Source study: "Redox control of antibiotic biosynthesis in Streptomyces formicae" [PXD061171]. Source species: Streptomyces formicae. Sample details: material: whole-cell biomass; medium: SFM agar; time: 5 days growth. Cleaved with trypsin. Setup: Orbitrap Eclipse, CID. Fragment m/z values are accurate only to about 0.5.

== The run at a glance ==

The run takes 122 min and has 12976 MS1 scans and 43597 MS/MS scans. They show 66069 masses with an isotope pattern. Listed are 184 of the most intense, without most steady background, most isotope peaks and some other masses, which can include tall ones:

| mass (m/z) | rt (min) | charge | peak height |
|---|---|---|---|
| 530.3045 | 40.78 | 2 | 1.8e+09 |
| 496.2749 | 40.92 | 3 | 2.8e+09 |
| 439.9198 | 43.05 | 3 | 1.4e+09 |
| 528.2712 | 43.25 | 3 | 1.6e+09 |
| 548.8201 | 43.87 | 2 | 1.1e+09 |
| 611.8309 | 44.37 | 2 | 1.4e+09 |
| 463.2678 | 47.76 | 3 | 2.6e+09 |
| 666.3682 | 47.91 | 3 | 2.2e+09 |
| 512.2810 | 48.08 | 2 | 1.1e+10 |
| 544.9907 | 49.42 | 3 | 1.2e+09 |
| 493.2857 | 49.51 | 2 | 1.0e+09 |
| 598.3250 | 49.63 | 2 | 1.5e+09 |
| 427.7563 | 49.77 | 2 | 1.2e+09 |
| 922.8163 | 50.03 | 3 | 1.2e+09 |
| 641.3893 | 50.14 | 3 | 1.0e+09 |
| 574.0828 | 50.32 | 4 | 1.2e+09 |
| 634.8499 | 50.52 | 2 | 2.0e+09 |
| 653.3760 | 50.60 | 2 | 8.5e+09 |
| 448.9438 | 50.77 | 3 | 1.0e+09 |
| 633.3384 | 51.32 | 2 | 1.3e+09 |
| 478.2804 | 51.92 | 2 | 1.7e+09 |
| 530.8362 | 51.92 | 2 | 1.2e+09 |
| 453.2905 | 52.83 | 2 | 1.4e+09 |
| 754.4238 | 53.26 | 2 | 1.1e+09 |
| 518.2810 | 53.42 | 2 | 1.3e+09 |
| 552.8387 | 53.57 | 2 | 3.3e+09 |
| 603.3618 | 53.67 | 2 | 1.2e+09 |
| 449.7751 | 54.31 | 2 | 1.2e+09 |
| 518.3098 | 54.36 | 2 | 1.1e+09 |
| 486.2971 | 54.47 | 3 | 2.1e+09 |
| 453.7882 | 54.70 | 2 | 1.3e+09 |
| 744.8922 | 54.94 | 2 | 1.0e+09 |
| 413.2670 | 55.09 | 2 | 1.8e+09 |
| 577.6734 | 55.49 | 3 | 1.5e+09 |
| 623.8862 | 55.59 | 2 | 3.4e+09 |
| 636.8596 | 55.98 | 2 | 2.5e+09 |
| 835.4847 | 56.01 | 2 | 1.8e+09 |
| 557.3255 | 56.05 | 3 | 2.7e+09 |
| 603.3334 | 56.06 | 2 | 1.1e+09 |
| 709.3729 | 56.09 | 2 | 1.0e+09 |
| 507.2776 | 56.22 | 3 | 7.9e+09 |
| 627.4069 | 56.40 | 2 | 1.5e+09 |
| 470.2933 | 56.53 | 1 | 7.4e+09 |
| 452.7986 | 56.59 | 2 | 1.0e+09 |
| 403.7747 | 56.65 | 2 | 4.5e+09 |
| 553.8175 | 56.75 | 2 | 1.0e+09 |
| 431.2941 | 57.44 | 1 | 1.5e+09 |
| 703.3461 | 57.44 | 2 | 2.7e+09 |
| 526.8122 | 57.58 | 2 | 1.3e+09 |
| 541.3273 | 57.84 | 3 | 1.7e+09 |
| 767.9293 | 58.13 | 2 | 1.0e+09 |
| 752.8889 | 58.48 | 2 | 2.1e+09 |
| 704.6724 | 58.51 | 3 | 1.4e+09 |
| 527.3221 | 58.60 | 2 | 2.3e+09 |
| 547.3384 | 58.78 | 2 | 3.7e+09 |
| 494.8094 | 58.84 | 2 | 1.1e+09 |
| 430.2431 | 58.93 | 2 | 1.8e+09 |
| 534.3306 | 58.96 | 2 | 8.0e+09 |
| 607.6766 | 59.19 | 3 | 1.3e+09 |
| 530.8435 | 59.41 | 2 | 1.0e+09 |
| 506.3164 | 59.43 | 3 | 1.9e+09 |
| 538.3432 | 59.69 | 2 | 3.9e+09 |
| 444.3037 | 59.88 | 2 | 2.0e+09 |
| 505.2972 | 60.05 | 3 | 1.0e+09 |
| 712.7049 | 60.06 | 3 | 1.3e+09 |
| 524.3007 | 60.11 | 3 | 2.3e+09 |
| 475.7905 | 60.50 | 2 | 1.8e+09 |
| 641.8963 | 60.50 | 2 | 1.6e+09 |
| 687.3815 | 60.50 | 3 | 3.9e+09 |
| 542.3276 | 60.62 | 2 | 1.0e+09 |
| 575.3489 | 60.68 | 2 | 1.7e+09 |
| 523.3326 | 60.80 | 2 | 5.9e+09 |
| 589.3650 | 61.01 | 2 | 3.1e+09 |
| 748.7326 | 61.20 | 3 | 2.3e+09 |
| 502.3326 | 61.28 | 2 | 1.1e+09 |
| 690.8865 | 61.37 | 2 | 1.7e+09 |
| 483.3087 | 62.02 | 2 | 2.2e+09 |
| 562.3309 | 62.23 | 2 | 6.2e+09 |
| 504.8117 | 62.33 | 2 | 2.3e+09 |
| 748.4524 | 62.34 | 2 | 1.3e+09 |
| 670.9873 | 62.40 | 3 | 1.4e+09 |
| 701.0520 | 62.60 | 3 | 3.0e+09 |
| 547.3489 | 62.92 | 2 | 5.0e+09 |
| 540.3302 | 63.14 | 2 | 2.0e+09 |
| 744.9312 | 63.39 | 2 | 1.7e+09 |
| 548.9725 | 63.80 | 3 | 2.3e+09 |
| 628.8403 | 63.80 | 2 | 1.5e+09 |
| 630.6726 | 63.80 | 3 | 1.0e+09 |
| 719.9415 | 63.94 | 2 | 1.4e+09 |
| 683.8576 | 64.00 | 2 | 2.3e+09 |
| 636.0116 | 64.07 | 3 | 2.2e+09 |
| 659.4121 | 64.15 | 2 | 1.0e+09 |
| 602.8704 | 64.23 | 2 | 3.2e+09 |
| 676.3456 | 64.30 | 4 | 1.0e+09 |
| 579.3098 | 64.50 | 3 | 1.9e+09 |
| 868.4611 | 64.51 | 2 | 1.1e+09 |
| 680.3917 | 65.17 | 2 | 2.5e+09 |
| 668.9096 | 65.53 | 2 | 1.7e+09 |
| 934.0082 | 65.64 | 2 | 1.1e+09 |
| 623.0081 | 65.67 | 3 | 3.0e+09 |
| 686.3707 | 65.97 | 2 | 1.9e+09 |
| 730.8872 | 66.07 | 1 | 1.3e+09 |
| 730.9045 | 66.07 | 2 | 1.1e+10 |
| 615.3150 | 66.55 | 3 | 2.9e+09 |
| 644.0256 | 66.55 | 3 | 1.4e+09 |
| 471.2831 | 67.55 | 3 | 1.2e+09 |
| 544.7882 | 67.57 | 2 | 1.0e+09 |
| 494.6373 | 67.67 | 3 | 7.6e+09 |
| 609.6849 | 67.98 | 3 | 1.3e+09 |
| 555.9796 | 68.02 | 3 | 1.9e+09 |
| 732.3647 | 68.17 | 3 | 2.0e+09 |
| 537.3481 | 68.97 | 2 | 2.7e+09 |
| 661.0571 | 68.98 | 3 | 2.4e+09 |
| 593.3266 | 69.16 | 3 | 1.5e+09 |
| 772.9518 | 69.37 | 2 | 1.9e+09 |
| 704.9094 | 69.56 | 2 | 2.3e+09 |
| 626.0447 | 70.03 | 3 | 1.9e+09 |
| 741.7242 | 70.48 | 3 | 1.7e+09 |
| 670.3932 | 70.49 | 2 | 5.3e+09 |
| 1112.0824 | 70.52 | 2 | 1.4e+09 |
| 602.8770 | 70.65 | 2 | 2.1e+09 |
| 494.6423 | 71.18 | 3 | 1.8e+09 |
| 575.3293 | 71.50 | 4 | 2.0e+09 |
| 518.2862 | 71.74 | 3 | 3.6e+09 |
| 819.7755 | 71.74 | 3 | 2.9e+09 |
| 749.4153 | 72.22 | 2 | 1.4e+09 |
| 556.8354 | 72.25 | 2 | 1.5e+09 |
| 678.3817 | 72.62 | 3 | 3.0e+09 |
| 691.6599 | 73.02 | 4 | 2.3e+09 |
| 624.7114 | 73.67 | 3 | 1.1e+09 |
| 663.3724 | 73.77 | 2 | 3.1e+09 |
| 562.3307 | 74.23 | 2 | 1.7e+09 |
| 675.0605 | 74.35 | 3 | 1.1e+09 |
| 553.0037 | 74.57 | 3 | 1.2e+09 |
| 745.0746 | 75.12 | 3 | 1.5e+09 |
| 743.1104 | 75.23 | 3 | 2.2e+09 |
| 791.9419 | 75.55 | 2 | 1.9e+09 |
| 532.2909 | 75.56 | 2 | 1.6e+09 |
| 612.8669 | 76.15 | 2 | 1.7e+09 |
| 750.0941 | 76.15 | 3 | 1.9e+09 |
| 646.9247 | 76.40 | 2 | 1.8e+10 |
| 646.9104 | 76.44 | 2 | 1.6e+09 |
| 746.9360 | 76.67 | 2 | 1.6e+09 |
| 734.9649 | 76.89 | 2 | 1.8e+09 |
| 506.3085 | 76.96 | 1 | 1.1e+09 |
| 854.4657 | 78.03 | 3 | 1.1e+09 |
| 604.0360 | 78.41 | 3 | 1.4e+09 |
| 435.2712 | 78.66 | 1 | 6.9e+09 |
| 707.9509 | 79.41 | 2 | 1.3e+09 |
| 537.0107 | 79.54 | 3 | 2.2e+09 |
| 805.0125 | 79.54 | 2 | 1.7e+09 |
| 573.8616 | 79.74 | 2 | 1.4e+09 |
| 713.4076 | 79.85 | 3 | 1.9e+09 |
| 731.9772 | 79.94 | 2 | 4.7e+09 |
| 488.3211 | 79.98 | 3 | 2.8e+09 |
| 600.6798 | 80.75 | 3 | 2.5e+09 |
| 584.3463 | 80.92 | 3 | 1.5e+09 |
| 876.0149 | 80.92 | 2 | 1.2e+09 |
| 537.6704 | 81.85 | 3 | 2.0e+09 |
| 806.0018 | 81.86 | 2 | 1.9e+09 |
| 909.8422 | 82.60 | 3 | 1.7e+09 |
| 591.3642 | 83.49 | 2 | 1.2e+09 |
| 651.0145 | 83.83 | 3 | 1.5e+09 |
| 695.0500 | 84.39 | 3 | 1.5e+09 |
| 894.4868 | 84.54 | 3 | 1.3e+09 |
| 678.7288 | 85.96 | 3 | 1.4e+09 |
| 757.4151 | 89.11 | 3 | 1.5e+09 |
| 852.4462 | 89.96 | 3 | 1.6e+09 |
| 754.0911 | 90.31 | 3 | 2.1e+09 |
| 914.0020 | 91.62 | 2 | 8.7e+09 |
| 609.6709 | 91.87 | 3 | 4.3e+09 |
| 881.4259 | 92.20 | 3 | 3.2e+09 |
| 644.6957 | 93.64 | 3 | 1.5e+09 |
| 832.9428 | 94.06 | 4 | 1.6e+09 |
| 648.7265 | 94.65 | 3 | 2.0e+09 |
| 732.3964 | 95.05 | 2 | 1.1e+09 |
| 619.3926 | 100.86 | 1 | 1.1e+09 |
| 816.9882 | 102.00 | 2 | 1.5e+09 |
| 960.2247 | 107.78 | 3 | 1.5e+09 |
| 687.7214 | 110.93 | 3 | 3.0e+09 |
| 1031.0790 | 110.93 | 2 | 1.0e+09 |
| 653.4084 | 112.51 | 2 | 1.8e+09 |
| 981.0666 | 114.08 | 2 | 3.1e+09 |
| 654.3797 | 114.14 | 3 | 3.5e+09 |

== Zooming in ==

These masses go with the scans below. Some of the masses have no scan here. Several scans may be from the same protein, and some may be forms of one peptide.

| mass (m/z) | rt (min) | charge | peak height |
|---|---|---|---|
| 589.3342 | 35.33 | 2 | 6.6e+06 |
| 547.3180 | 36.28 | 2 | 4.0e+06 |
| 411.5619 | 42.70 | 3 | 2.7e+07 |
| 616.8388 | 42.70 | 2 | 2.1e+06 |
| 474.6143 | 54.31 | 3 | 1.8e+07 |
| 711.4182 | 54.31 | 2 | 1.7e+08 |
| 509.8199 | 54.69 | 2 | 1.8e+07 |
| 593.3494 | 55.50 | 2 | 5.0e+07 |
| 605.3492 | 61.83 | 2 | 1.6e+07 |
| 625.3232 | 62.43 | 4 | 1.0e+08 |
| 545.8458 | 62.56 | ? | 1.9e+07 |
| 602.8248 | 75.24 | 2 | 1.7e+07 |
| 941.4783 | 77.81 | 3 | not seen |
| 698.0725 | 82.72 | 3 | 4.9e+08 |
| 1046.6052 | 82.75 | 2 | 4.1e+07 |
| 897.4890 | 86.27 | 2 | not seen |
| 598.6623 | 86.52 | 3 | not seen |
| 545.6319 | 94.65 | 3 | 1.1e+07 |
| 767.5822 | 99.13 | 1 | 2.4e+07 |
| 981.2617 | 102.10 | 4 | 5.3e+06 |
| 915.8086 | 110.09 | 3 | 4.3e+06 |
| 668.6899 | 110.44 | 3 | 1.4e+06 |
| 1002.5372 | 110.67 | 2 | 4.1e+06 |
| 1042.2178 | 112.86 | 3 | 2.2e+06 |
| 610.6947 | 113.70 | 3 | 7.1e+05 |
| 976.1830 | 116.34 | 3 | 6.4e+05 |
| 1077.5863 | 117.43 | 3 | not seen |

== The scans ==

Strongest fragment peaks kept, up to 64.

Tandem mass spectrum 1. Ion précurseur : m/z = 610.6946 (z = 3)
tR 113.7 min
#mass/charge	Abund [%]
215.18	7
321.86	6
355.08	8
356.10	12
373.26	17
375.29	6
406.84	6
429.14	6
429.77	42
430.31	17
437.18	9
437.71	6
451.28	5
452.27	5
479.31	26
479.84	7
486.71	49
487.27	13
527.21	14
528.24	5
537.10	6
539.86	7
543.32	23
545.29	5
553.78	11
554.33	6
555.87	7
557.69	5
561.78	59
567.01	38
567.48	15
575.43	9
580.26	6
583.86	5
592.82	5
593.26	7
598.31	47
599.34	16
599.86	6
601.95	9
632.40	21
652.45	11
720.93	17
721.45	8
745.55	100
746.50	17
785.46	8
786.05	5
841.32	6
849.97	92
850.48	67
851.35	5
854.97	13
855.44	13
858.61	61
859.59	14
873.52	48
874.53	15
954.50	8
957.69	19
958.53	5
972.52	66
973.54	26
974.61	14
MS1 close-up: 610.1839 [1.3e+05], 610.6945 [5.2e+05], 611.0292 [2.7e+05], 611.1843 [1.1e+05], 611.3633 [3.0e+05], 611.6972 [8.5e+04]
Peak labels: none made
Shortlist: none found

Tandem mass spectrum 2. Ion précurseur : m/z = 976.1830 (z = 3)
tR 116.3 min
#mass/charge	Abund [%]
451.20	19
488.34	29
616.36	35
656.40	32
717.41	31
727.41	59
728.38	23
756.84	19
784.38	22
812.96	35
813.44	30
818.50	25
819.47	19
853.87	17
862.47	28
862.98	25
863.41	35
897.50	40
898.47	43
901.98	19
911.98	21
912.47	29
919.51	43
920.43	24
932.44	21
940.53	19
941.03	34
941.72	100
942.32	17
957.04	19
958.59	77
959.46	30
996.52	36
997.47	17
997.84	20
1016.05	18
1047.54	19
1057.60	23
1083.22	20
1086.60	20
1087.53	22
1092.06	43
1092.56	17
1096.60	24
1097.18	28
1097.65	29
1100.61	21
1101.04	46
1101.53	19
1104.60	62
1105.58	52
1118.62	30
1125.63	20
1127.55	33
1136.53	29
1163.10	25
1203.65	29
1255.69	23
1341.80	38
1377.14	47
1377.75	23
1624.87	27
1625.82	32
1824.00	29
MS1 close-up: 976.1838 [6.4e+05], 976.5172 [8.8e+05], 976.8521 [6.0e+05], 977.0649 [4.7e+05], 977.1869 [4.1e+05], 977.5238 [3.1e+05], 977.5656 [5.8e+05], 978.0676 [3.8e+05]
Peak labels: 488.34 y4, 616.36 y5, 717.41 y6, 818.50 y7, 919.51 y8, 1047.54 y10, 1104.60 y11, 1203.65 y12, 1101.04 y22²⁺, 1136.53 y23²⁺, 1377.75 y28²⁺, 656.40 b7, 727.41 b8, 784.38 b9, 897.50 b10, 996.52 b11, 1125.63 b12, 756.84 b16²⁺, 1624.87 b17, 812.96 b17²⁺, 862.47 b18²⁺, 912.47 b19²⁺, 940.53 b20²⁺, 1377.14 b29²⁺, 1086.60 y11-H2O, 1087.53 y11-NH3, 957.04 y19-H2O²⁺, 1096.60 b24-H2O²⁺, 1097.65 a12, 1163.10 y24-NH3²⁺ or y24-H2O²⁺, 728.38 b8 13C, 920.43 y8 13C, 997.47 b11 13C, 1625.82 b17 13C
Shortlist:
1) TAIADLAAGLVEEGEAIVVGAGTTTQELAR (confidence 99%)

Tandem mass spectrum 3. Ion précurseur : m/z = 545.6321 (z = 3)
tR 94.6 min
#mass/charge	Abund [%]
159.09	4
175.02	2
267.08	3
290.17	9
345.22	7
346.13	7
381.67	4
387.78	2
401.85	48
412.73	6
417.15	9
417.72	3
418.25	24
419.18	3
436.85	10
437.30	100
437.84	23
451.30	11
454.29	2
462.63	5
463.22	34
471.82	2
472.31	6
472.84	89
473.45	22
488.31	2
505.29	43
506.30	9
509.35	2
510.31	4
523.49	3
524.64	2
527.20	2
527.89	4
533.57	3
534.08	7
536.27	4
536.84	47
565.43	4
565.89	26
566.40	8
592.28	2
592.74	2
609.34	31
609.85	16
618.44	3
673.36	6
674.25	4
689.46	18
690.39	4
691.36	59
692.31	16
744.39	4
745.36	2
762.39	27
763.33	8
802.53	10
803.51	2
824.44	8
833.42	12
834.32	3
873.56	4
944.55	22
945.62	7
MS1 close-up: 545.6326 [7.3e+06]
Peak labels: 290.17 y2, 418.25 y3, 505.29 y4, 691.36 y5, 762.39 y6, 381.67 y6²⁺, 833.42 y7, 417.15 y7²⁺, 618.44 b3, 689.46 b4, 802.53 b5, 401.85 b5²⁺, 873.56 b6, 437.30 b6²⁺, 944.55 b7, 472.84 b7²⁺, 565.89 b8²⁺, 744.39 y6-H2O, 609.34 y11²⁺ or b9²⁺, 159.09 W immonium, 419.18 y3 13C, 506.30 y4 13C, 690.39 b4 13C, 692.31 y5 13C, 745.36 y6-H2O 13C, 763.33 y6 13C, 803.51 b5 13C, 834.32 y7 13C, 945.62 b7 13C
Shortlist:
1) [TMTpro]-LAEALAAWSQDR (confidence 99%)

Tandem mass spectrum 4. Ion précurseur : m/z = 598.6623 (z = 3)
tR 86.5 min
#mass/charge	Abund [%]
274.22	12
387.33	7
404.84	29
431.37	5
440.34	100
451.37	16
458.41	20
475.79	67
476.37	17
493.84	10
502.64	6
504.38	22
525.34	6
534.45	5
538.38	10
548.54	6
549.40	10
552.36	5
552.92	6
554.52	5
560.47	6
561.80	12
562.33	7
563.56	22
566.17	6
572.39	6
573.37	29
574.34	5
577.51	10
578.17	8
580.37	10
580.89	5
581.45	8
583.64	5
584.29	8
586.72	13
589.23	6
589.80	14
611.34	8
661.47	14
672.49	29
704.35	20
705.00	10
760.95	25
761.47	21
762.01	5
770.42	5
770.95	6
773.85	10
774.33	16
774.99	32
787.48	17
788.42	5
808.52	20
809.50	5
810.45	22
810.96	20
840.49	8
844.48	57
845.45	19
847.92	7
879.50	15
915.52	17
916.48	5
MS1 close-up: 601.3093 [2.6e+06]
Peak labels: 274.22 y2, 387.33 y3, 573.37 y5, 672.49 y6, 787.48 y7, 844.48 y8, 915.52 y9, 493.84 y10²⁺, 661.47 b4, 808.52 b5, 879.50 b6, 475.79 b7²⁺, 504.38 b8²⁺, 561.80 b9²⁺, 611.34 b10²⁺, 704.35 b12²⁺, 760.95 b13²⁺, 810.45 b14²⁺, 440.34 y4-H2O, 770.42 y7-NH3, 552.92 b9-H2O²⁺, 458.41 y4 or y9²⁺, 574.34 y5 13C, 788.42 y7 13C, 809.50 b5 13C, 845.45 y8 13C, 916.48 y9 13C
Shortlist:
1) [TMTpro]-LADGFAAGDVDALVR (confidence 99%)

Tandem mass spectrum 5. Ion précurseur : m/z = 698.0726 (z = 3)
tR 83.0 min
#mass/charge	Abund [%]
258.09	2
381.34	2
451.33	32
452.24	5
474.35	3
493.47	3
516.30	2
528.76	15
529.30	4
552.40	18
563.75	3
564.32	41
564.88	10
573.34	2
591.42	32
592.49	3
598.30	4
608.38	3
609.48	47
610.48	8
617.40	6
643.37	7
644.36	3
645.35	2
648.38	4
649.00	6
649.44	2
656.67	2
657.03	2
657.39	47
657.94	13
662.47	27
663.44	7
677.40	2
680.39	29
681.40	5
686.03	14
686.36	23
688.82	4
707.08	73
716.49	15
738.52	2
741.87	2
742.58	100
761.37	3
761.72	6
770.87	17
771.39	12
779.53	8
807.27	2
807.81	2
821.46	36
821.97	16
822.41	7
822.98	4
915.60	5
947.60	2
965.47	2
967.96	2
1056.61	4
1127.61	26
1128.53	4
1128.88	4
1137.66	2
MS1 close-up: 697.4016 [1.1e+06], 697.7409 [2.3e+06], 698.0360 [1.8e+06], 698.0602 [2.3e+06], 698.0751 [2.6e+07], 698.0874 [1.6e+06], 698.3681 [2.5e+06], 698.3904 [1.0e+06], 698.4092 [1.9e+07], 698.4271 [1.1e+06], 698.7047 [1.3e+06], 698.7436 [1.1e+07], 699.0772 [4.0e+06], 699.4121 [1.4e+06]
Peak labels: 451.33 y1, 552.40 y2, 609.48 y3, 680.39 y4, 779.53 y5, 688.82 y11²⁺, 738.52 y12²⁺, 617.40 b4, 716.49 b5, 493.47 b8²⁺, 1056.61 b9, 528.76 b9²⁺, 1127.61 b10, 564.32 b10²⁺, 657.39 b11²⁺, 707.08 b12²⁺, 742.58 b13²⁺, 770.87 b14²⁺, 821.46 b15²⁺, 591.42 y3-H2O, 662.47 y4-H2O, 947.60 y6-H2O, 648.38 b11-H2O²⁺, 452.24 y1 13C, 610.48 y3 13C, 681.40 y4 13C, 1128.53 b10 13C
Shortlist:
1) [TMTpro]-GLAAVGPDAAWVAGTK[TMTpro] (confidence 99%)

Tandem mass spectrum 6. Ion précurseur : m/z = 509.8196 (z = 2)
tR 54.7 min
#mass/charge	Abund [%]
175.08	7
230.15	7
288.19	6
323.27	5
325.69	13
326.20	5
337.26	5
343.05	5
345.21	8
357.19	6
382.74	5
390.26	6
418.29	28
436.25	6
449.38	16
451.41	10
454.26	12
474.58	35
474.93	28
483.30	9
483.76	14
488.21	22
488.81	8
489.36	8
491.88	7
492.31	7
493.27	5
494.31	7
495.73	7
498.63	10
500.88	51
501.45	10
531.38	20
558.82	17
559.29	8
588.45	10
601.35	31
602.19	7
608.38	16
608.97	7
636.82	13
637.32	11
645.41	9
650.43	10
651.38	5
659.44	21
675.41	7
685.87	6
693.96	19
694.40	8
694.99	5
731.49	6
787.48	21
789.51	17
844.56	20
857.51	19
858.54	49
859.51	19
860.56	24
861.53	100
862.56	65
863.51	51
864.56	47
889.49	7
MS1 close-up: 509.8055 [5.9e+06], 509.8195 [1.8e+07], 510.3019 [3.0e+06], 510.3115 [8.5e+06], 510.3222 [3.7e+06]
Peak labels: 175.08 y1, 488.21 y5, 601.35 y6, 418.29 b1, 531.38 b2, 588.45 b3, 659.44 b4, 787.48 b5, 844.56 b6, 390.26 a1, 500.88 parent-H2O²⁺, 602.19 y6 13C
Shortlist:
1) [TMTpro]-LLGAQGR (confidence 95%)

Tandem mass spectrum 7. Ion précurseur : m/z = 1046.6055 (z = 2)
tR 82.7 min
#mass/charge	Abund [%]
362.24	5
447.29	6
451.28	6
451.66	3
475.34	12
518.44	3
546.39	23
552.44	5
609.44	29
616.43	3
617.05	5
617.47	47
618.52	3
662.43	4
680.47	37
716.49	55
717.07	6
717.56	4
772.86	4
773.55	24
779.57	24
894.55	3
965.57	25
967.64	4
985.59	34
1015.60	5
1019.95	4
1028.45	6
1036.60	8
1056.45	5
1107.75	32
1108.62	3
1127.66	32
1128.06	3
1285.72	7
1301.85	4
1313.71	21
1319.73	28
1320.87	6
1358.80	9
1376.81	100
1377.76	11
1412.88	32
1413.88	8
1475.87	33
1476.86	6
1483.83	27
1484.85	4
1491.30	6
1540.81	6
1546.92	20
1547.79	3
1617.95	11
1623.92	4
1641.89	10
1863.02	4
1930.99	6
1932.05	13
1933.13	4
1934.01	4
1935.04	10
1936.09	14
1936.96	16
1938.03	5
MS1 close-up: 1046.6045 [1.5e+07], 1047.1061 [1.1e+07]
The same neutral mass as scan 5, at another charge and at about the same time. Shared peaks include scan 5's b4, b5, b10, y1, y2, y3, y4 and y5.
Peak labels: 451.28 y1, 552.44 y2, 609.44 y3, 680.47 y4, 779.57 y5, 965.57 y6, 1036.60 y7, 1107.75 y8, 1319.73 y10, 1376.81 y11, 1475.87 y12, 1546.92 y13, 1617.95 y14, 362.24 b1, 475.34 b2, 546.39 b3, 617.47 b4, 716.49 b5, 773.55 b6, 985.59 b8, 1127.66 b10, 1313.71 b11, 1412.88 b12, 1483.83 b13, 1540.81 b14, 1641.89 b15, 662.43 y4-H2O, 1301.85 y10-H2O, 1358.80 y11-H2O, 967.64 b8-H2O, 1623.92 b15-H2O, 447.29 a2, 518.44 a3, 1285.72 a11, 618.52 b4 13C, 1108.62 y8 13C, 1320.87 y10 13C, 1377.76 y11 13C, 1413.88 b12 13C, 1476.86 y12 13C, 1484.85 b13 13C, 1547.79 y13 13C
Shortlist:
1) [TMTpro]-GLAAVGPDAAWVAGTK[TMTpro] (confidence 99%)

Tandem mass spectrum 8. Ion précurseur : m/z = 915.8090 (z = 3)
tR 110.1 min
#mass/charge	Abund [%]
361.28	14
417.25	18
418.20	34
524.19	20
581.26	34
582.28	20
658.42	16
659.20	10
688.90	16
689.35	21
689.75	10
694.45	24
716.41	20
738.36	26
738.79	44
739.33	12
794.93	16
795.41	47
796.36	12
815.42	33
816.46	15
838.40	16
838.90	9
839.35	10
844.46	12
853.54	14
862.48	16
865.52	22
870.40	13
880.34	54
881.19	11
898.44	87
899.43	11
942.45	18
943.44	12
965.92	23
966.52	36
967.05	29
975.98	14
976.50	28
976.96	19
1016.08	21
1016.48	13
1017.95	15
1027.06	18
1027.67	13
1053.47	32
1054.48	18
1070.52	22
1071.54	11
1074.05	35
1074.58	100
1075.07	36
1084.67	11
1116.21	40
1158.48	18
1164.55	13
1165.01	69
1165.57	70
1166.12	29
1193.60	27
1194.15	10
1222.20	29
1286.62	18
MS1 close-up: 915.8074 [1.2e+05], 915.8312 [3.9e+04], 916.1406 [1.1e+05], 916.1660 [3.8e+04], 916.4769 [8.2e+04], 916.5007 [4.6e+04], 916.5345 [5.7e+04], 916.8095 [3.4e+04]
Peak labels: 361.28 y3, 418.20 y4, 581.26 y5, 694.45 y6, 795.41 y7, 942.45 y8, 1070.52 y9, 1053.47 b7, 738.79 b11²⁺, 794.93 b12²⁺, 976.50 b15²⁺, 1165.01 b18²⁺, 1193.60 b19²⁺, 1286.62 b21²⁺, 967.05 b15-H2O²⁺, 1074.05 b17-H2O²⁺, 524.19 a2, 796.36 y7 13C, 943.44 y8 13C, 1054.48 b7 13C, 1071.54 y9 13C
Shortlist:
1) [TMTpro]-SC[Carbamidomethyl]SDIDAPLLVISQFTLYGDAR (confidence 90%)

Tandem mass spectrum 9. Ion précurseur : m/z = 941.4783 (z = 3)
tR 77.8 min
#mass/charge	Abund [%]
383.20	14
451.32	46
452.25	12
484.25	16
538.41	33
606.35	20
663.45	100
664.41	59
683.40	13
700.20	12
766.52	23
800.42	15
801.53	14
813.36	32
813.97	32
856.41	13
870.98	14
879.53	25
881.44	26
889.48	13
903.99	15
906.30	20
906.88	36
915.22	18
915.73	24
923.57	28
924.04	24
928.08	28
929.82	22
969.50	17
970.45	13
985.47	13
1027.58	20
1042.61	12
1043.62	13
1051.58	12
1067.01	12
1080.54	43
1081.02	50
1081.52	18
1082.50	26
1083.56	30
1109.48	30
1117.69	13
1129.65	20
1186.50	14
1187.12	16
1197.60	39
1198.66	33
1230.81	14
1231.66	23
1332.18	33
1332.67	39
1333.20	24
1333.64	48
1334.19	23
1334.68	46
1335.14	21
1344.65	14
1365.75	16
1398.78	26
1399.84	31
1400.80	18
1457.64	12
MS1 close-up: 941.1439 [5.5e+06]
Peak labels: 451.32 y1, 663.45 y3, 800.42 y4, 1365.75 y9, 683.40 y9²⁺, 1230.81 y19²⁺, 606.35 b3, 856.41 b5, 969.50 b6, 1082.50 b7, 929.82 b15²⁺, 813.36 b13²⁺ or y12²⁺, 1197.60 y7 or b8, 452.25 y1 13C, 970.45 b6 13C
Shortlist:
1) [TMTpro]-GEDYSLIDTTGPAFSYHPDK[TMTpro] picked at isotope +1 (confidence 99%)

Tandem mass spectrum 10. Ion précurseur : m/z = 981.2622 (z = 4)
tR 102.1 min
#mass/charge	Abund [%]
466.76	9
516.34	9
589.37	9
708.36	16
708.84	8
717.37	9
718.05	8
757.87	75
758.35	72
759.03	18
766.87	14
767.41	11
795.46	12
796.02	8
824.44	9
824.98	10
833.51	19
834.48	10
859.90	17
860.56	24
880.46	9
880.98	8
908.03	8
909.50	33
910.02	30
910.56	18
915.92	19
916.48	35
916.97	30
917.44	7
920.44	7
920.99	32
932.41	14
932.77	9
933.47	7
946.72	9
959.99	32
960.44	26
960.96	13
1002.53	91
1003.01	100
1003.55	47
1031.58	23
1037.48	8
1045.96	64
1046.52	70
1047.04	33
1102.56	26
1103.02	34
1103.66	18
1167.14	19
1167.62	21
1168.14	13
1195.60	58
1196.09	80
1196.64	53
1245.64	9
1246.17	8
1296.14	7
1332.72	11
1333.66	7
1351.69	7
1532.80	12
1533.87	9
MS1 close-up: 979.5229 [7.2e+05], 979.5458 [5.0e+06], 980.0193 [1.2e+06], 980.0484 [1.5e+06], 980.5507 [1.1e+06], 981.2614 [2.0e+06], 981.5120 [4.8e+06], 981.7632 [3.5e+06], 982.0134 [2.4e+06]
Peak labels: 880.98 y13²⁺, 909.50 y14²⁺, 1003.01 y16²⁺, 1046.52 y17²⁺, 1103.02 y18²⁺, 1167.14 y19²⁺, 1196.09 y20²⁺, 1245.64 y21²⁺, 1296.14 y22²⁺, 833.51 b6, 932.41 b7, 1031.58 b8, 1332.72 b11, 1532.80 b13, 916.48 b16²⁺, 959.99 b17²⁺, 824.44 y12²⁺ or y21-H2O³⁺, 834.48 b6 13C, 1333.66 b11 13C, 1533.87 b13 13C
Shortlist:
1) [TMTpro]-VDGASVVVDGETVGEISGEGLC[Carbamidomethyl]VLVGVTHDDTK[TMTpro] (confidence 90%)

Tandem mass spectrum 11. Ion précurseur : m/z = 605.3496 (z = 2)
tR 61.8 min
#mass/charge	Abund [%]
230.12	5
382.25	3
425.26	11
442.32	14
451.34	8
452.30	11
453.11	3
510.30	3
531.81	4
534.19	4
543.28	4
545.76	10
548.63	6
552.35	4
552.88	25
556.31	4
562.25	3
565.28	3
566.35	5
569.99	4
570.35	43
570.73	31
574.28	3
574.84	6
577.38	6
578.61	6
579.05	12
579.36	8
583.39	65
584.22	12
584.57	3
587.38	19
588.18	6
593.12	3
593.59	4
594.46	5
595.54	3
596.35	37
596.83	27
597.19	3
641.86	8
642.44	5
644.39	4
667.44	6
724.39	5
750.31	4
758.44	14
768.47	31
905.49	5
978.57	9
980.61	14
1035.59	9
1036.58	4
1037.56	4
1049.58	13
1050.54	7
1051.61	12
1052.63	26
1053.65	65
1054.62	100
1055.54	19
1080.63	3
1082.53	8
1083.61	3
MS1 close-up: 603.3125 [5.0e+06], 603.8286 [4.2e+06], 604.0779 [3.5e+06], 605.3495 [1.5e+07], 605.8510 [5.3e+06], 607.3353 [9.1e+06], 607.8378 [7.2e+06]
Peak labels: 442.32 y4, 543.28 y5, 644.39 y6, 758.44 y7, 452.30 b1, 566.35 b2, 667.44 b3, 768.47 b4, 978.57 b6, 1035.59 b7, 425.26 y4-NH3, 596.35 parent-H2O²⁺, 453.11 b1 13C, 1036.58 b7 13C
Shortlist:
1) [TMTpro]-FNTTPLGR (confidence 99%)

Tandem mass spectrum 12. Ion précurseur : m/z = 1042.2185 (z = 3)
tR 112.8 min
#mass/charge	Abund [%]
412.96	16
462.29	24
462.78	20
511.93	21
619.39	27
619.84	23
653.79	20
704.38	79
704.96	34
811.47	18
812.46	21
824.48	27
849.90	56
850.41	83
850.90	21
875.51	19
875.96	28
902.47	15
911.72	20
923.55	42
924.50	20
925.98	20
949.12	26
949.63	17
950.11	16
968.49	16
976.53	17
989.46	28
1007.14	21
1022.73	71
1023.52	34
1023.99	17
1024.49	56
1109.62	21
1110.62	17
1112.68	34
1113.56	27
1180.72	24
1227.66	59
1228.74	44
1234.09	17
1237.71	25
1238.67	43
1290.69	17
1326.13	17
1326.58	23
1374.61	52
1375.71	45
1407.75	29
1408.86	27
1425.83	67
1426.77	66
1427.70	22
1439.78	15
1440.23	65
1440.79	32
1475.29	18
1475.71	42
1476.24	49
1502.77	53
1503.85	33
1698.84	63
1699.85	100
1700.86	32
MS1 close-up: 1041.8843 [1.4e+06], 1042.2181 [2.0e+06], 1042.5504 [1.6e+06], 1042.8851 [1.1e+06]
Peak labels: 902.47 y8, 1112.68 y10, 1227.66 y11, 1374.61 y12, 1502.77 y14, 1698.84 y16, 850.41 y16²⁺, 824.48 b4, 412.96 b4²⁺, 923.55 b5, 462.29 b5²⁺, 1022.73 b6, 511.93 b6²⁺, 1109.62 b7, 1180.72 b8, 1237.71 b9, 619.39 b9²⁺, 1425.83 b11, 811.47 b13²⁺, 875.96 b15²⁺, 949.12 b16²⁺, 1234.09 b21²⁺, 1326.13 b23²⁺, 1440.23 b25²⁺, 1475.71 b26²⁺, 1407.75 b11-H2O, 924.50 b5 13C, 1110.62 b7 13C, 1113.56 y10 13C, 1228.74 y11 13C, 1375.71 y12 13C, 1408.86 b11-H2O 13C, 1426.77 b11 13C, 1503.85 y14 13C
Shortlist:
1) [TMTpro]-VFC[Carbamidomethyl]LVVSAGSTPVGAFDPIDELADIAR picked at isotope +1 (confidence 90%)

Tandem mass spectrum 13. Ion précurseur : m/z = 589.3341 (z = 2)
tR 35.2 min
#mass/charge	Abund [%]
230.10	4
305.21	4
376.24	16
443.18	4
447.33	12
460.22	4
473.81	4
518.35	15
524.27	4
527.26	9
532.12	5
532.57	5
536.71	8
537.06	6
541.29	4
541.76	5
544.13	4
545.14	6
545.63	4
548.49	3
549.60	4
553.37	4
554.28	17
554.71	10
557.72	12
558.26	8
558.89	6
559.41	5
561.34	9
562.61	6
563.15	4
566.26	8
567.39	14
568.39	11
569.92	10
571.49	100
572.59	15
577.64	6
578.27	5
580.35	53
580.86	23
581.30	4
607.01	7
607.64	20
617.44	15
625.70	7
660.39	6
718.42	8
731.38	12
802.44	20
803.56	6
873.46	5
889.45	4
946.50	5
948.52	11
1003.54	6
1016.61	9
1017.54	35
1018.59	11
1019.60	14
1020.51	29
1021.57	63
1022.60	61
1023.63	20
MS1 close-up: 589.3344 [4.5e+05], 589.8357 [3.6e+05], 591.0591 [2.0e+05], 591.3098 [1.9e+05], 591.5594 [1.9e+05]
Peak labels: 460.22 y5, 561.34 y6, 660.39 y7, 731.38 y8, 802.44 y9, 376.24 b1, 447.33 b2, 518.35 b3, 617.44 b4, 718.42 b5, 889.45 b7, 946.50 b8, 1003.54 b9, 443.18 y5-NH3, 580.35 parent-H2O²⁺, 803.56 y9 13C
Shortlist:
1) [TMTpro]-AAAVTGNGGR (confidence 99%)

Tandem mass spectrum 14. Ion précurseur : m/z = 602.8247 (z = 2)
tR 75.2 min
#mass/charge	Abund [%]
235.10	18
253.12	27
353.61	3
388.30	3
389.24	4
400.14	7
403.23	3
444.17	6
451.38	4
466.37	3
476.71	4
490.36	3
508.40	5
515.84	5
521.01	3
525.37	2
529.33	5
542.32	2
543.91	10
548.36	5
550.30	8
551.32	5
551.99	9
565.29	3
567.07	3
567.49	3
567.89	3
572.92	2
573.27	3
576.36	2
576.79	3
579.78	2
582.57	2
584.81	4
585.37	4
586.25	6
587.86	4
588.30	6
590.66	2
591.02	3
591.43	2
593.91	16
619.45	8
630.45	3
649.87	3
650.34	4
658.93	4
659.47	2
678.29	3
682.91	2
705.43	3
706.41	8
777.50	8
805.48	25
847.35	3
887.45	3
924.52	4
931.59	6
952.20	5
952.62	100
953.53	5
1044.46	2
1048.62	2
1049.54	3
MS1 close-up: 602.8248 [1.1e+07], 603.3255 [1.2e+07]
Peak labels: 253.12 y2, 400.14 y3, 586.25 y4, 548.36 b3, 619.45 b4, 805.48 b5, 952.62 b6, 1049.54 b7, 235.10 y2-H2O, 591.43 a4, 777.50 a5, 924.52 a6, 593.91 parent-H2O²⁺, 953.53 b6 13C
Shortlist:
1) [TMTpro]-SGVAWFPH (confidence 99%)

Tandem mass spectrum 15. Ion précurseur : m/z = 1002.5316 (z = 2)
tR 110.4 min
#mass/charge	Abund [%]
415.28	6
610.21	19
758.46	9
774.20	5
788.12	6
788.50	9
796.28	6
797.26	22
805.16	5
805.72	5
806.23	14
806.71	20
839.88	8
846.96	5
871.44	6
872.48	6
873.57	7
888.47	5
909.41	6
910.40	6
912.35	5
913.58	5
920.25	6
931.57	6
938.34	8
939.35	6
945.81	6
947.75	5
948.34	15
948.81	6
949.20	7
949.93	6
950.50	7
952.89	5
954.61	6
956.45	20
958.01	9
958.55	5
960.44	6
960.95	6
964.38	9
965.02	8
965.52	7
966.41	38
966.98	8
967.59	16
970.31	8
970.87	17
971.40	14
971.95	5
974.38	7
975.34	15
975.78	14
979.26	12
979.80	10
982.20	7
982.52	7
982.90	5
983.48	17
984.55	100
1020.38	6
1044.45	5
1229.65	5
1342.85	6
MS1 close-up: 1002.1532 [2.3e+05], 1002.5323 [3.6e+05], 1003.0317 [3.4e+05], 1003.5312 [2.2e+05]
Peak labels: 788.50 b5, 1229.65 b10, 1342.85 b11, 956.45 b7-H2O
Shortlist:
1) [TMTpro]-AALVEEGLAALAC[Carbamidomethyl]GAFH (confidence 25%)

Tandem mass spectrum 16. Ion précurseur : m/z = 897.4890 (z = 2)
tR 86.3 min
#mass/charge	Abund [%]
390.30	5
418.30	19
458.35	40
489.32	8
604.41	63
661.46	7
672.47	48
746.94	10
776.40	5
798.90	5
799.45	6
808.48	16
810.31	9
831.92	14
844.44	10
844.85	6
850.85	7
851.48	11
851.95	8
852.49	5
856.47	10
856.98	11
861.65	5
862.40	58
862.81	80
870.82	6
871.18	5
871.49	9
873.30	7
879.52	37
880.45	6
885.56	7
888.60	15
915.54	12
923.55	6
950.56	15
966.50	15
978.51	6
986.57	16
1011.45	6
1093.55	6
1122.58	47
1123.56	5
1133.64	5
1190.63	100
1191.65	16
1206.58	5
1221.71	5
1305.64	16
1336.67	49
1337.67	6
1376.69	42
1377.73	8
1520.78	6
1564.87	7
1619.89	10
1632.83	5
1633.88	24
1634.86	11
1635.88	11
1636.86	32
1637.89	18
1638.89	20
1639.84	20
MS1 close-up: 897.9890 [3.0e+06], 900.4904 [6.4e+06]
The same neutral mass as scan 4, in a different charge state and at about the same time. The peaks in common include that scan's b4, b5, b6, y6, y8 and y9.
Peak labels: 458.35 y4, 672.47 y6, 844.44 y8, 915.54 y9, 986.57 y10, 1133.64 y11, 1190.63 y12, 1305.64 y13, 1376.69 y14, 418.30 b1, 489.32 b2, 604.41 b3, 661.46 b4, 808.48 b5, 879.52 b6, 950.56 b7, 1122.58 b9, 1221.71 b10, 1336.67 b11, 1520.78 b13, 1619.89 b14, 861.65 b6-H2O, 390.30 a1, 851.48 a6, 888.60 parent-H2O²⁺, 880.45 b6 13C, 1123.56 b9 13C, 1191.65 y12 13C, 1337.67 b11 13C, 1377.73 y14 13C
Shortlist:
1) [TMTpro]-LADGFAAGDVDALVR (confidence 99%)

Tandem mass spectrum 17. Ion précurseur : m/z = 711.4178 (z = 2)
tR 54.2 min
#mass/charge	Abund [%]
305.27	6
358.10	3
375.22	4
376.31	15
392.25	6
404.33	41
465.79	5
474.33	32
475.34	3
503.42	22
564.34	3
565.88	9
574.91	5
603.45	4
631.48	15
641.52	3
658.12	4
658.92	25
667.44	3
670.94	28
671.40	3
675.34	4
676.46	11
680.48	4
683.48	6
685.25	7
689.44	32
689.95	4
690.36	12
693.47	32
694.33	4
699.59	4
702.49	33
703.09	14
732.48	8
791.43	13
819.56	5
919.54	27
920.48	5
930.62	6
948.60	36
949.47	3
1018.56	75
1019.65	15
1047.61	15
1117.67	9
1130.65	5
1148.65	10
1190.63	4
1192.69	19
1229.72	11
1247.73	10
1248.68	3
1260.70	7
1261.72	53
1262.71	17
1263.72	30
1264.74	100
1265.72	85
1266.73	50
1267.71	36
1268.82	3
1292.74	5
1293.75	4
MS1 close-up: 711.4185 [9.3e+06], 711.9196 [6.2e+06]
Peak labels: 375.22 y3, 474.33 y4, 791.43 y7, 919.54 y8, 1018.56 y9, 404.33 b1, 503.42 b2, 631.48 b3, 732.48 b4, 819.56 b5, 948.60 b6, 1047.61 b7, 1148.65 b8, 1247.73 b9, 930.62 b6-H2O, 1130.65 b8-H2O, 1229.72 b9-H2O, 376.31 a1, 702.49 parent-H2O²⁺, 920.48 y8 13C, 949.47 b6 13C, 1019.65 y9 13C, 1248.68 b9 13C
Shortlist:
1) [TMTpro]-VVQTSEVTVR (confidence 99%)

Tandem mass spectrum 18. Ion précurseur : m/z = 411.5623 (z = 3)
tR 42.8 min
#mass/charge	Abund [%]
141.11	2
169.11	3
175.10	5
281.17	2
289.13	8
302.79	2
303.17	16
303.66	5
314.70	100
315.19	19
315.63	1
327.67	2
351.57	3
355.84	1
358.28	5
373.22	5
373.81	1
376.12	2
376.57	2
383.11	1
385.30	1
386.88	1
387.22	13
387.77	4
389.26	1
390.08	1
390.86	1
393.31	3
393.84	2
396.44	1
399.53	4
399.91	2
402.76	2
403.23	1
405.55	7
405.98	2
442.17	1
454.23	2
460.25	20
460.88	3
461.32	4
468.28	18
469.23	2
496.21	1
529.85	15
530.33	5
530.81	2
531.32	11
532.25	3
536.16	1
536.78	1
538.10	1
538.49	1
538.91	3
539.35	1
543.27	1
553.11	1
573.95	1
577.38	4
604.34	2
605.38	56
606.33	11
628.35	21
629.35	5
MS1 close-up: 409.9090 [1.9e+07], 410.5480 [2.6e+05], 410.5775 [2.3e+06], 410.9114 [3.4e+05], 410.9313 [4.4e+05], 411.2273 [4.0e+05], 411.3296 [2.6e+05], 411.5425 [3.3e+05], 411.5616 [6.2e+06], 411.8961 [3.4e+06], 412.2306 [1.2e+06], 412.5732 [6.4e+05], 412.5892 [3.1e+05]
Peak labels: 175.10 y1, 460.25 y4, 531.32 y5, 628.35 y6, 314.70 y6²⁺, 468.28 b1, 605.38 b2, 303.17 b2²⁺, 387.22 b4²⁺, 529.85 b7²⁺, 577.38 a2, 469.23 b1 13C, 532.25 y5 13C, 606.33 b2 13C, 629.35 y6 13C
Shortlist:
1) [TMTpro]-YHPAGLDR (confidence 99%)

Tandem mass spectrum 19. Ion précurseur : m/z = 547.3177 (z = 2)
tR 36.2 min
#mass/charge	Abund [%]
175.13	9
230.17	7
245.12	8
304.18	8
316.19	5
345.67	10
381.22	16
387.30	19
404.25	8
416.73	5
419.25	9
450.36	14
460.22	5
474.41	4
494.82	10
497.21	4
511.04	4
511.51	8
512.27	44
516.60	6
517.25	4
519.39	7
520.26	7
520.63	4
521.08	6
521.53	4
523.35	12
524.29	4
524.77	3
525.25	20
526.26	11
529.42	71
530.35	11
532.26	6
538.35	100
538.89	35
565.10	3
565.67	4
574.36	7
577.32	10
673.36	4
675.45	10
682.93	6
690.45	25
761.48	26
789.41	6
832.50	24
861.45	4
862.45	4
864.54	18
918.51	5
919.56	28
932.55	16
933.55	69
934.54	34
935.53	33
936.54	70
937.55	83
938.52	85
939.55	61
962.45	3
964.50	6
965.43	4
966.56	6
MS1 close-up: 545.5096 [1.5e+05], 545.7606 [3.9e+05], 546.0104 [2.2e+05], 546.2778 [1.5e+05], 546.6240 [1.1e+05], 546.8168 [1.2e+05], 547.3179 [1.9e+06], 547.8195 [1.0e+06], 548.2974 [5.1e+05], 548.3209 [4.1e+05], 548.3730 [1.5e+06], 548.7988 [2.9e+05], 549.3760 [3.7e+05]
Peak labels: 175.13 y1, 404.25 y4, 517.25 y5, 574.36 y6, 675.45 y7, 419.25 b1, 520.26 b2, 577.32 b3, 690.45 b4, 761.48 b5, 832.50 b6, 919.56 b7, 245.12 y2-NH3, 316.19 y3-NH3, 387.30 y4-NH3, 673.36 b4-NH3, 538.35 parent-H2O²⁺
Shortlist:
1) [TMTpro]-NTGIAASR (confidence 99%)

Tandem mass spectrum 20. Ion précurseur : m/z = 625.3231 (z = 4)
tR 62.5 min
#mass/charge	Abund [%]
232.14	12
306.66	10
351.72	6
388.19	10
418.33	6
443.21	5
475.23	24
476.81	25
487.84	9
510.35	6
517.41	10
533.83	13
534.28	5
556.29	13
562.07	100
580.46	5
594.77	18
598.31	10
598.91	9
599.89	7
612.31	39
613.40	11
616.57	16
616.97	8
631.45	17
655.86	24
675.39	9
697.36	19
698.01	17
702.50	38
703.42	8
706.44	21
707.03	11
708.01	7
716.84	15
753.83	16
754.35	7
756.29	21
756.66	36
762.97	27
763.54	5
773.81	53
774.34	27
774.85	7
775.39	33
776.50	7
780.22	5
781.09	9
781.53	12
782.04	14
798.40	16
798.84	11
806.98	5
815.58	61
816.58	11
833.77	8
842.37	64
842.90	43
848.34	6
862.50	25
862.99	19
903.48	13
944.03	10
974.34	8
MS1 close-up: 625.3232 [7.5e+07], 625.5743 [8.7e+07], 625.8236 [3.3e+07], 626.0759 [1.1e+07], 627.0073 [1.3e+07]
Peak labels: 232.14 y2, 475.23 y4, 612.31 y5, 306.66 y5²⁺, 775.39 y6, 388.19 y6²⁺, 903.48 y7, 974.34 y8, 487.84 y8²⁺, 594.77 y10²⁺, 716.84 y12²⁺, 773.81 y13²⁺, 842.37 y14²⁺, 562.07 y14³⁺, 418.33 b1, 517.41 b2, 631.45 b3, 702.50 b4, 815.58 b5, 476.81 b6²⁺, 533.83 b7²⁺, 598.31 b8²⁺, 655.86 b9²⁺, 706.44 b10²⁺, 762.97 b11²⁺, 798.40 b12²⁺, 862.50 b13²⁺, 944.03 b14²⁺, 756.66 b17³⁺, 703.42 b4 13C, 776.50 y6 13C, 816.58 b5 13C
Shortlist:
1) [TMTpro]-LVNAIHNEDTLAQYHNEGR (confidence 99%)

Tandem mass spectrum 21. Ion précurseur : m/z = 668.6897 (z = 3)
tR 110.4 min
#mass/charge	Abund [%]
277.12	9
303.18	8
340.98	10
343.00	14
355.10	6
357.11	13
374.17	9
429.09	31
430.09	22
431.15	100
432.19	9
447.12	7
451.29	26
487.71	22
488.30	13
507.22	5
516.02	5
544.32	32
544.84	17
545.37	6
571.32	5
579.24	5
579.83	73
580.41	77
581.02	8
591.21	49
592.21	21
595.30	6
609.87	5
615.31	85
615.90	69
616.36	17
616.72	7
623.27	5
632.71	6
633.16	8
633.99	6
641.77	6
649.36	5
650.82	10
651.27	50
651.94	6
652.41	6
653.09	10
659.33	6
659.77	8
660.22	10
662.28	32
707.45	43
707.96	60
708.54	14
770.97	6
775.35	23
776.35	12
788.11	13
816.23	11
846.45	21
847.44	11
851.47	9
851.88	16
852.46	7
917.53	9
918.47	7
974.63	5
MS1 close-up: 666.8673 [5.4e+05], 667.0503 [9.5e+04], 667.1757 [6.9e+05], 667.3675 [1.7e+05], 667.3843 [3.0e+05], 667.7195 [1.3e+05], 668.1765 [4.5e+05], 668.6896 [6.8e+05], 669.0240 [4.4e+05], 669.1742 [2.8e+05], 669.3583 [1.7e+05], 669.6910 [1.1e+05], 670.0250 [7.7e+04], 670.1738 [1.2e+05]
Peak labels: 303.18 y2, 374.17 y3, 431.15 y4, 591.21 y5, 662.28 y6, 775.35 y7, 846.45 y8, 516.02 y10²⁺, 659.33 b4, 917.53 b6, 974.63 b7, 579.83 b9²⁺, 615.31 b10²⁺, 707.45 b12²⁺, 816.23 b14²⁺, 851.47 b15²⁺, 544.32 y11²⁺ or b8²⁺, 432.19 y4 13C, 592.21 y5 13C, 776.35 y7 13C, 847.44 y8 13C, 918.47 b6 13C
Shortlist:
1) [TMTpro]-AALVEEGLAALAC[Carbamidomethyl]GAFH (confidence 99%)

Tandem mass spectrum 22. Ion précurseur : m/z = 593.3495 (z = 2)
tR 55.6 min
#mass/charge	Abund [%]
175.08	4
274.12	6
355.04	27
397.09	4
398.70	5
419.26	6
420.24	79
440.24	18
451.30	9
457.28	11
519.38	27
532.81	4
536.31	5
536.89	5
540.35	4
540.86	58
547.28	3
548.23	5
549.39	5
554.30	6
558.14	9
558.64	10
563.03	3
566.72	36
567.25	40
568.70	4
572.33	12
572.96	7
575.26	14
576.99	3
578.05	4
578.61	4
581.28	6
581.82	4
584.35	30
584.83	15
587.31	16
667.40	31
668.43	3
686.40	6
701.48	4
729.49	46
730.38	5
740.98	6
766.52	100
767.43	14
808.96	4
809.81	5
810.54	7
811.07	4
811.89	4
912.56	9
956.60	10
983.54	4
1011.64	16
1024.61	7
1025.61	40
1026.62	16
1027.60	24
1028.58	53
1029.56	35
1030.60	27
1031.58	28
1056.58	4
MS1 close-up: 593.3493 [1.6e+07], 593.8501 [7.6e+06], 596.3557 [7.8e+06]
Peak labels: 175.08 y1, 457.28 y4, 667.40 y6, 766.52 y7, 420.24 b1, 519.38 b2, 729.49 b4, 1011.64 b7, 440.24 y4-NH3, 701.48 a4, 584.35 parent-H2O²⁺, 668.43 y6 13C, 730.38 b4 13C, 767.43 y7 13C
Shortlist:
1) [TMTpro]-DVPLPGQR (confidence 85%)

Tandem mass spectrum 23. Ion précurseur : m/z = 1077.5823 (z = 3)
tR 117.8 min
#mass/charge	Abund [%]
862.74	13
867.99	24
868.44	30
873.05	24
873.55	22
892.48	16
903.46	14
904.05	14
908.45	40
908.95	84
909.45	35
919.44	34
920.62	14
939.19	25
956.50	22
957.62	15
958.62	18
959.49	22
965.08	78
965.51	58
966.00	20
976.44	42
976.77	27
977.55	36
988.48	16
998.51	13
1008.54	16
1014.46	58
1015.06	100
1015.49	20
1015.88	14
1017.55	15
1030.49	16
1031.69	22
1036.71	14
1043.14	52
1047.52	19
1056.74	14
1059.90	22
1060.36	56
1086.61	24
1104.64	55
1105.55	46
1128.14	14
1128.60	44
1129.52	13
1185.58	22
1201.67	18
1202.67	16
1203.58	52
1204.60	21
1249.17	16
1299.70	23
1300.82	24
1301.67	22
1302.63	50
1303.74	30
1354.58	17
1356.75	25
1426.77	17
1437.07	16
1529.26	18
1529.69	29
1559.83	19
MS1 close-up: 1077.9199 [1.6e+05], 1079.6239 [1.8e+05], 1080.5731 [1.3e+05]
Relative to scan 2, this peptide measures about 304.20 Da heavier. The peaks in common include that scan's y8, y10, y11 and y12. Shifted by that mass, divided by the ion's charge: that scan's b10 to 1201.67, b11 to 1300.82, b16²⁺ to 908.95, b17²⁺ to 965.08, b18²⁺ to 1015.06.
Peak labels: 919.44 y8, 976.44 y9, 1047.52 y10, 1104.64 y11, 1203.58 y12, 1302.63 y13, 1201.67 b10, 1300.82 b11, 873.05 b15²⁺, 908.95 b16²⁺, 965.08 b17²⁺, 1015.06 b18²⁺, 1128.60 b21²⁺, 1529.26 b29²⁺, 1030.49 y10-NH3, 1185.58 y12-H2O, 920.62 y8 13C, 1105.55 y11 13C, 1202.67 b10 13C, 1204.60 y12 13C, 1301.67 b11 13C, 1303.74 y13 13C
Shortlist:
1) [TMTpro]-TAIADLAAGLVEEGEAIVVGAGTTTQELAR (confidence 90%)

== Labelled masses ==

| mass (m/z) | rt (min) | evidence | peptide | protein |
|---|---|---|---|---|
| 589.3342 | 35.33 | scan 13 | [TMTpro]-AAAVTGNGGR | Putative oxidoreductase (Putative secreted protein) (A0A291QJV4) |
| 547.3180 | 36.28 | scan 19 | [TMTpro]-NTGIAASR | Putative succinoglycan biosynthesis protein (A0A291Q544) |
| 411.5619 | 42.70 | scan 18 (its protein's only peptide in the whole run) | [TMTpro]-YHPAGLDR | Diaminobutyrate-pyruvate transaminase & L-2,4-diaminobutyrate decarboxylase (A0A291QIU2) (rests on one peptide) |
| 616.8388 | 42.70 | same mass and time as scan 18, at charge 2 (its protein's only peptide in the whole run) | [TMTpro]-YHPAGLDR | Diaminobutyrate-pyruvate transaminase & L-2,4-diaminobutyrate decarboxylase (A0A291QIU2) (rests on one peptide) |
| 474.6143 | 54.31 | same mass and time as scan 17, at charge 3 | [TMTpro]-VVQTSEVTVR | Putative DeoR-family transcriptional regulator (A0A291QED3) |
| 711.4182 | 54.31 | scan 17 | [TMTpro]-VVQTSEVTVR | Putative DeoR-family transcriptional regulator (A0A291QED3) |
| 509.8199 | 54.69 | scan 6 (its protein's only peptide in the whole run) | [TMTpro]-LLGAQGR | Putative gluconeogenesis factor (A0A291Q5K8) (rests on one peptide) |
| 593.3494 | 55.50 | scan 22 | [TMTpro]-DVPLPGQR | Putative DeoR-family transcriptional regulator (A0A291QED3) |
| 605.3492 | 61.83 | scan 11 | [TMTpro]-FNTTPLGR | argG |
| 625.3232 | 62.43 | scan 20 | [TMTpro]-LVNAIHNEDTLAQYHNEGR | argG |
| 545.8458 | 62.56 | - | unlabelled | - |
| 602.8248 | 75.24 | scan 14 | [TMTpro]-SGVAWFPH | Putative oxidoreductase (Putative secreted protein) (A0A291QJV4) |
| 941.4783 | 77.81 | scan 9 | [TMTpro]-GEDYSLIDTTGPAFSYHPDK[TMTpro] picked at isotope +1 | argG |
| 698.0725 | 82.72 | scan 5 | [TMTpro]-GLAAVGPDAAWVAGTK[TMTpro] | Putative oxidoreductase (Putative secreted protein) (A0A291QJV4) |
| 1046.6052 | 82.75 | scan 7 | [TMTpro]-GLAAVGPDAAWVAGTK[TMTpro] | Putative oxidoreductase (Putative secreted protein) (A0A291QJV4) |
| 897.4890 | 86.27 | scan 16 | [TMTpro]-LADGFAAGDVDALVR | Copper homeostasis protein cutC homolog (A0A291QB36) |
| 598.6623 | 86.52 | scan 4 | [TMTpro]-LADGFAAGDVDALVR | Copper homeostasis protein cutC homolog (A0A291QB36) |
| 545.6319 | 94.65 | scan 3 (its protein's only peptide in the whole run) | [TMTpro]-LAEALAAWSQDR | SseB protein N-terminal domain-containing protein (A0A291Q4J0) (rests on one peptide) |
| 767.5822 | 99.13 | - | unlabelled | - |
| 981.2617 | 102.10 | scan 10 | [TMTpro]-VDGASVVVDGETVGEISGEGLC[Carbamidomethyl]VLVGVTHDDTK[TMTpro] | dtd |
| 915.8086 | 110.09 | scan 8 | [TMTpro]-SC[Carbamidomethyl]SDIDAPLLVISQFTLYGDAR | dtd |
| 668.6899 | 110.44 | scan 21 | [TMTpro]-AALVEEGLAALAC[Carbamidomethyl]GAFH | argG |
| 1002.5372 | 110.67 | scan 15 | [TMTpro]-AALVEEGLAALAC[Carbamidomethyl]GAFH (only a guess) | argG, if the peptide is right |
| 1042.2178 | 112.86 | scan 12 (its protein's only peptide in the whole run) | [TMTpro]-VFC[Carbamidomethyl]LVVSAGSTPVGAFDPIDELADIAR picked at isotope +1 | Diaminobutyrate-pyruvate transaminase & L-2,4-diaminobutyrate decarboxylase (A0A291QIU2) (rests on one peptide) |
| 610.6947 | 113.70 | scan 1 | unlabelled | - |
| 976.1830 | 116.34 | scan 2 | TAIADLAAGLVEEGEAIVVGAGTTTQELAR | Putative DeoR-family transcriptional regulator (A0A291QED3) |
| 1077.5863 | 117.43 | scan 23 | [TMTpro]-TAIADLAAGLVEEGEAIVVGAGTTTQELAR | Putative DeoR-family transcriptional regulator (A0A291QED3) |

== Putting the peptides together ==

- Scans 2, 17, 22 and 23: 3 peptides of Putative DeoR-family transcriptional regulator (KY5_5053, A0A291QED3). These scans cover residues 16-25, 68-97 and 270-277 of its 311 residues.
- Scans 5, 7, 13 and 14: 3 peptides of Putative oxidoreductase (Putative secreted protein) (KY5_7082, A0A291QJV4). These scans cover residues 65-80, 285-294 and 308-315 of its 372 residues.
- Scans 8 and 10: 2 peptides of D-aminoacyl-tRNA deacylase (dtd, A0A291QAH4). These scans cover residues 8-40 and 61-82 of its 141 residues.
- Scans 9, 11, 20 and 21: 4 peptides of Argininosuccinate synthase (argG, A0A291QN92). These scans cover residues 75-91, 100-107, 307-325 and 367-386 of its 482 residues. Scan 15 may belong here too.
- Scans 12 and 18: 2 peptides of Diaminobutyrate-pyruvate transaminase & L-2,4-diaminobutyrate decarboxylase (KY5_6408c, A0A291QIU2). These scans cover residues 253-279 and 430-437 of its 508 residues.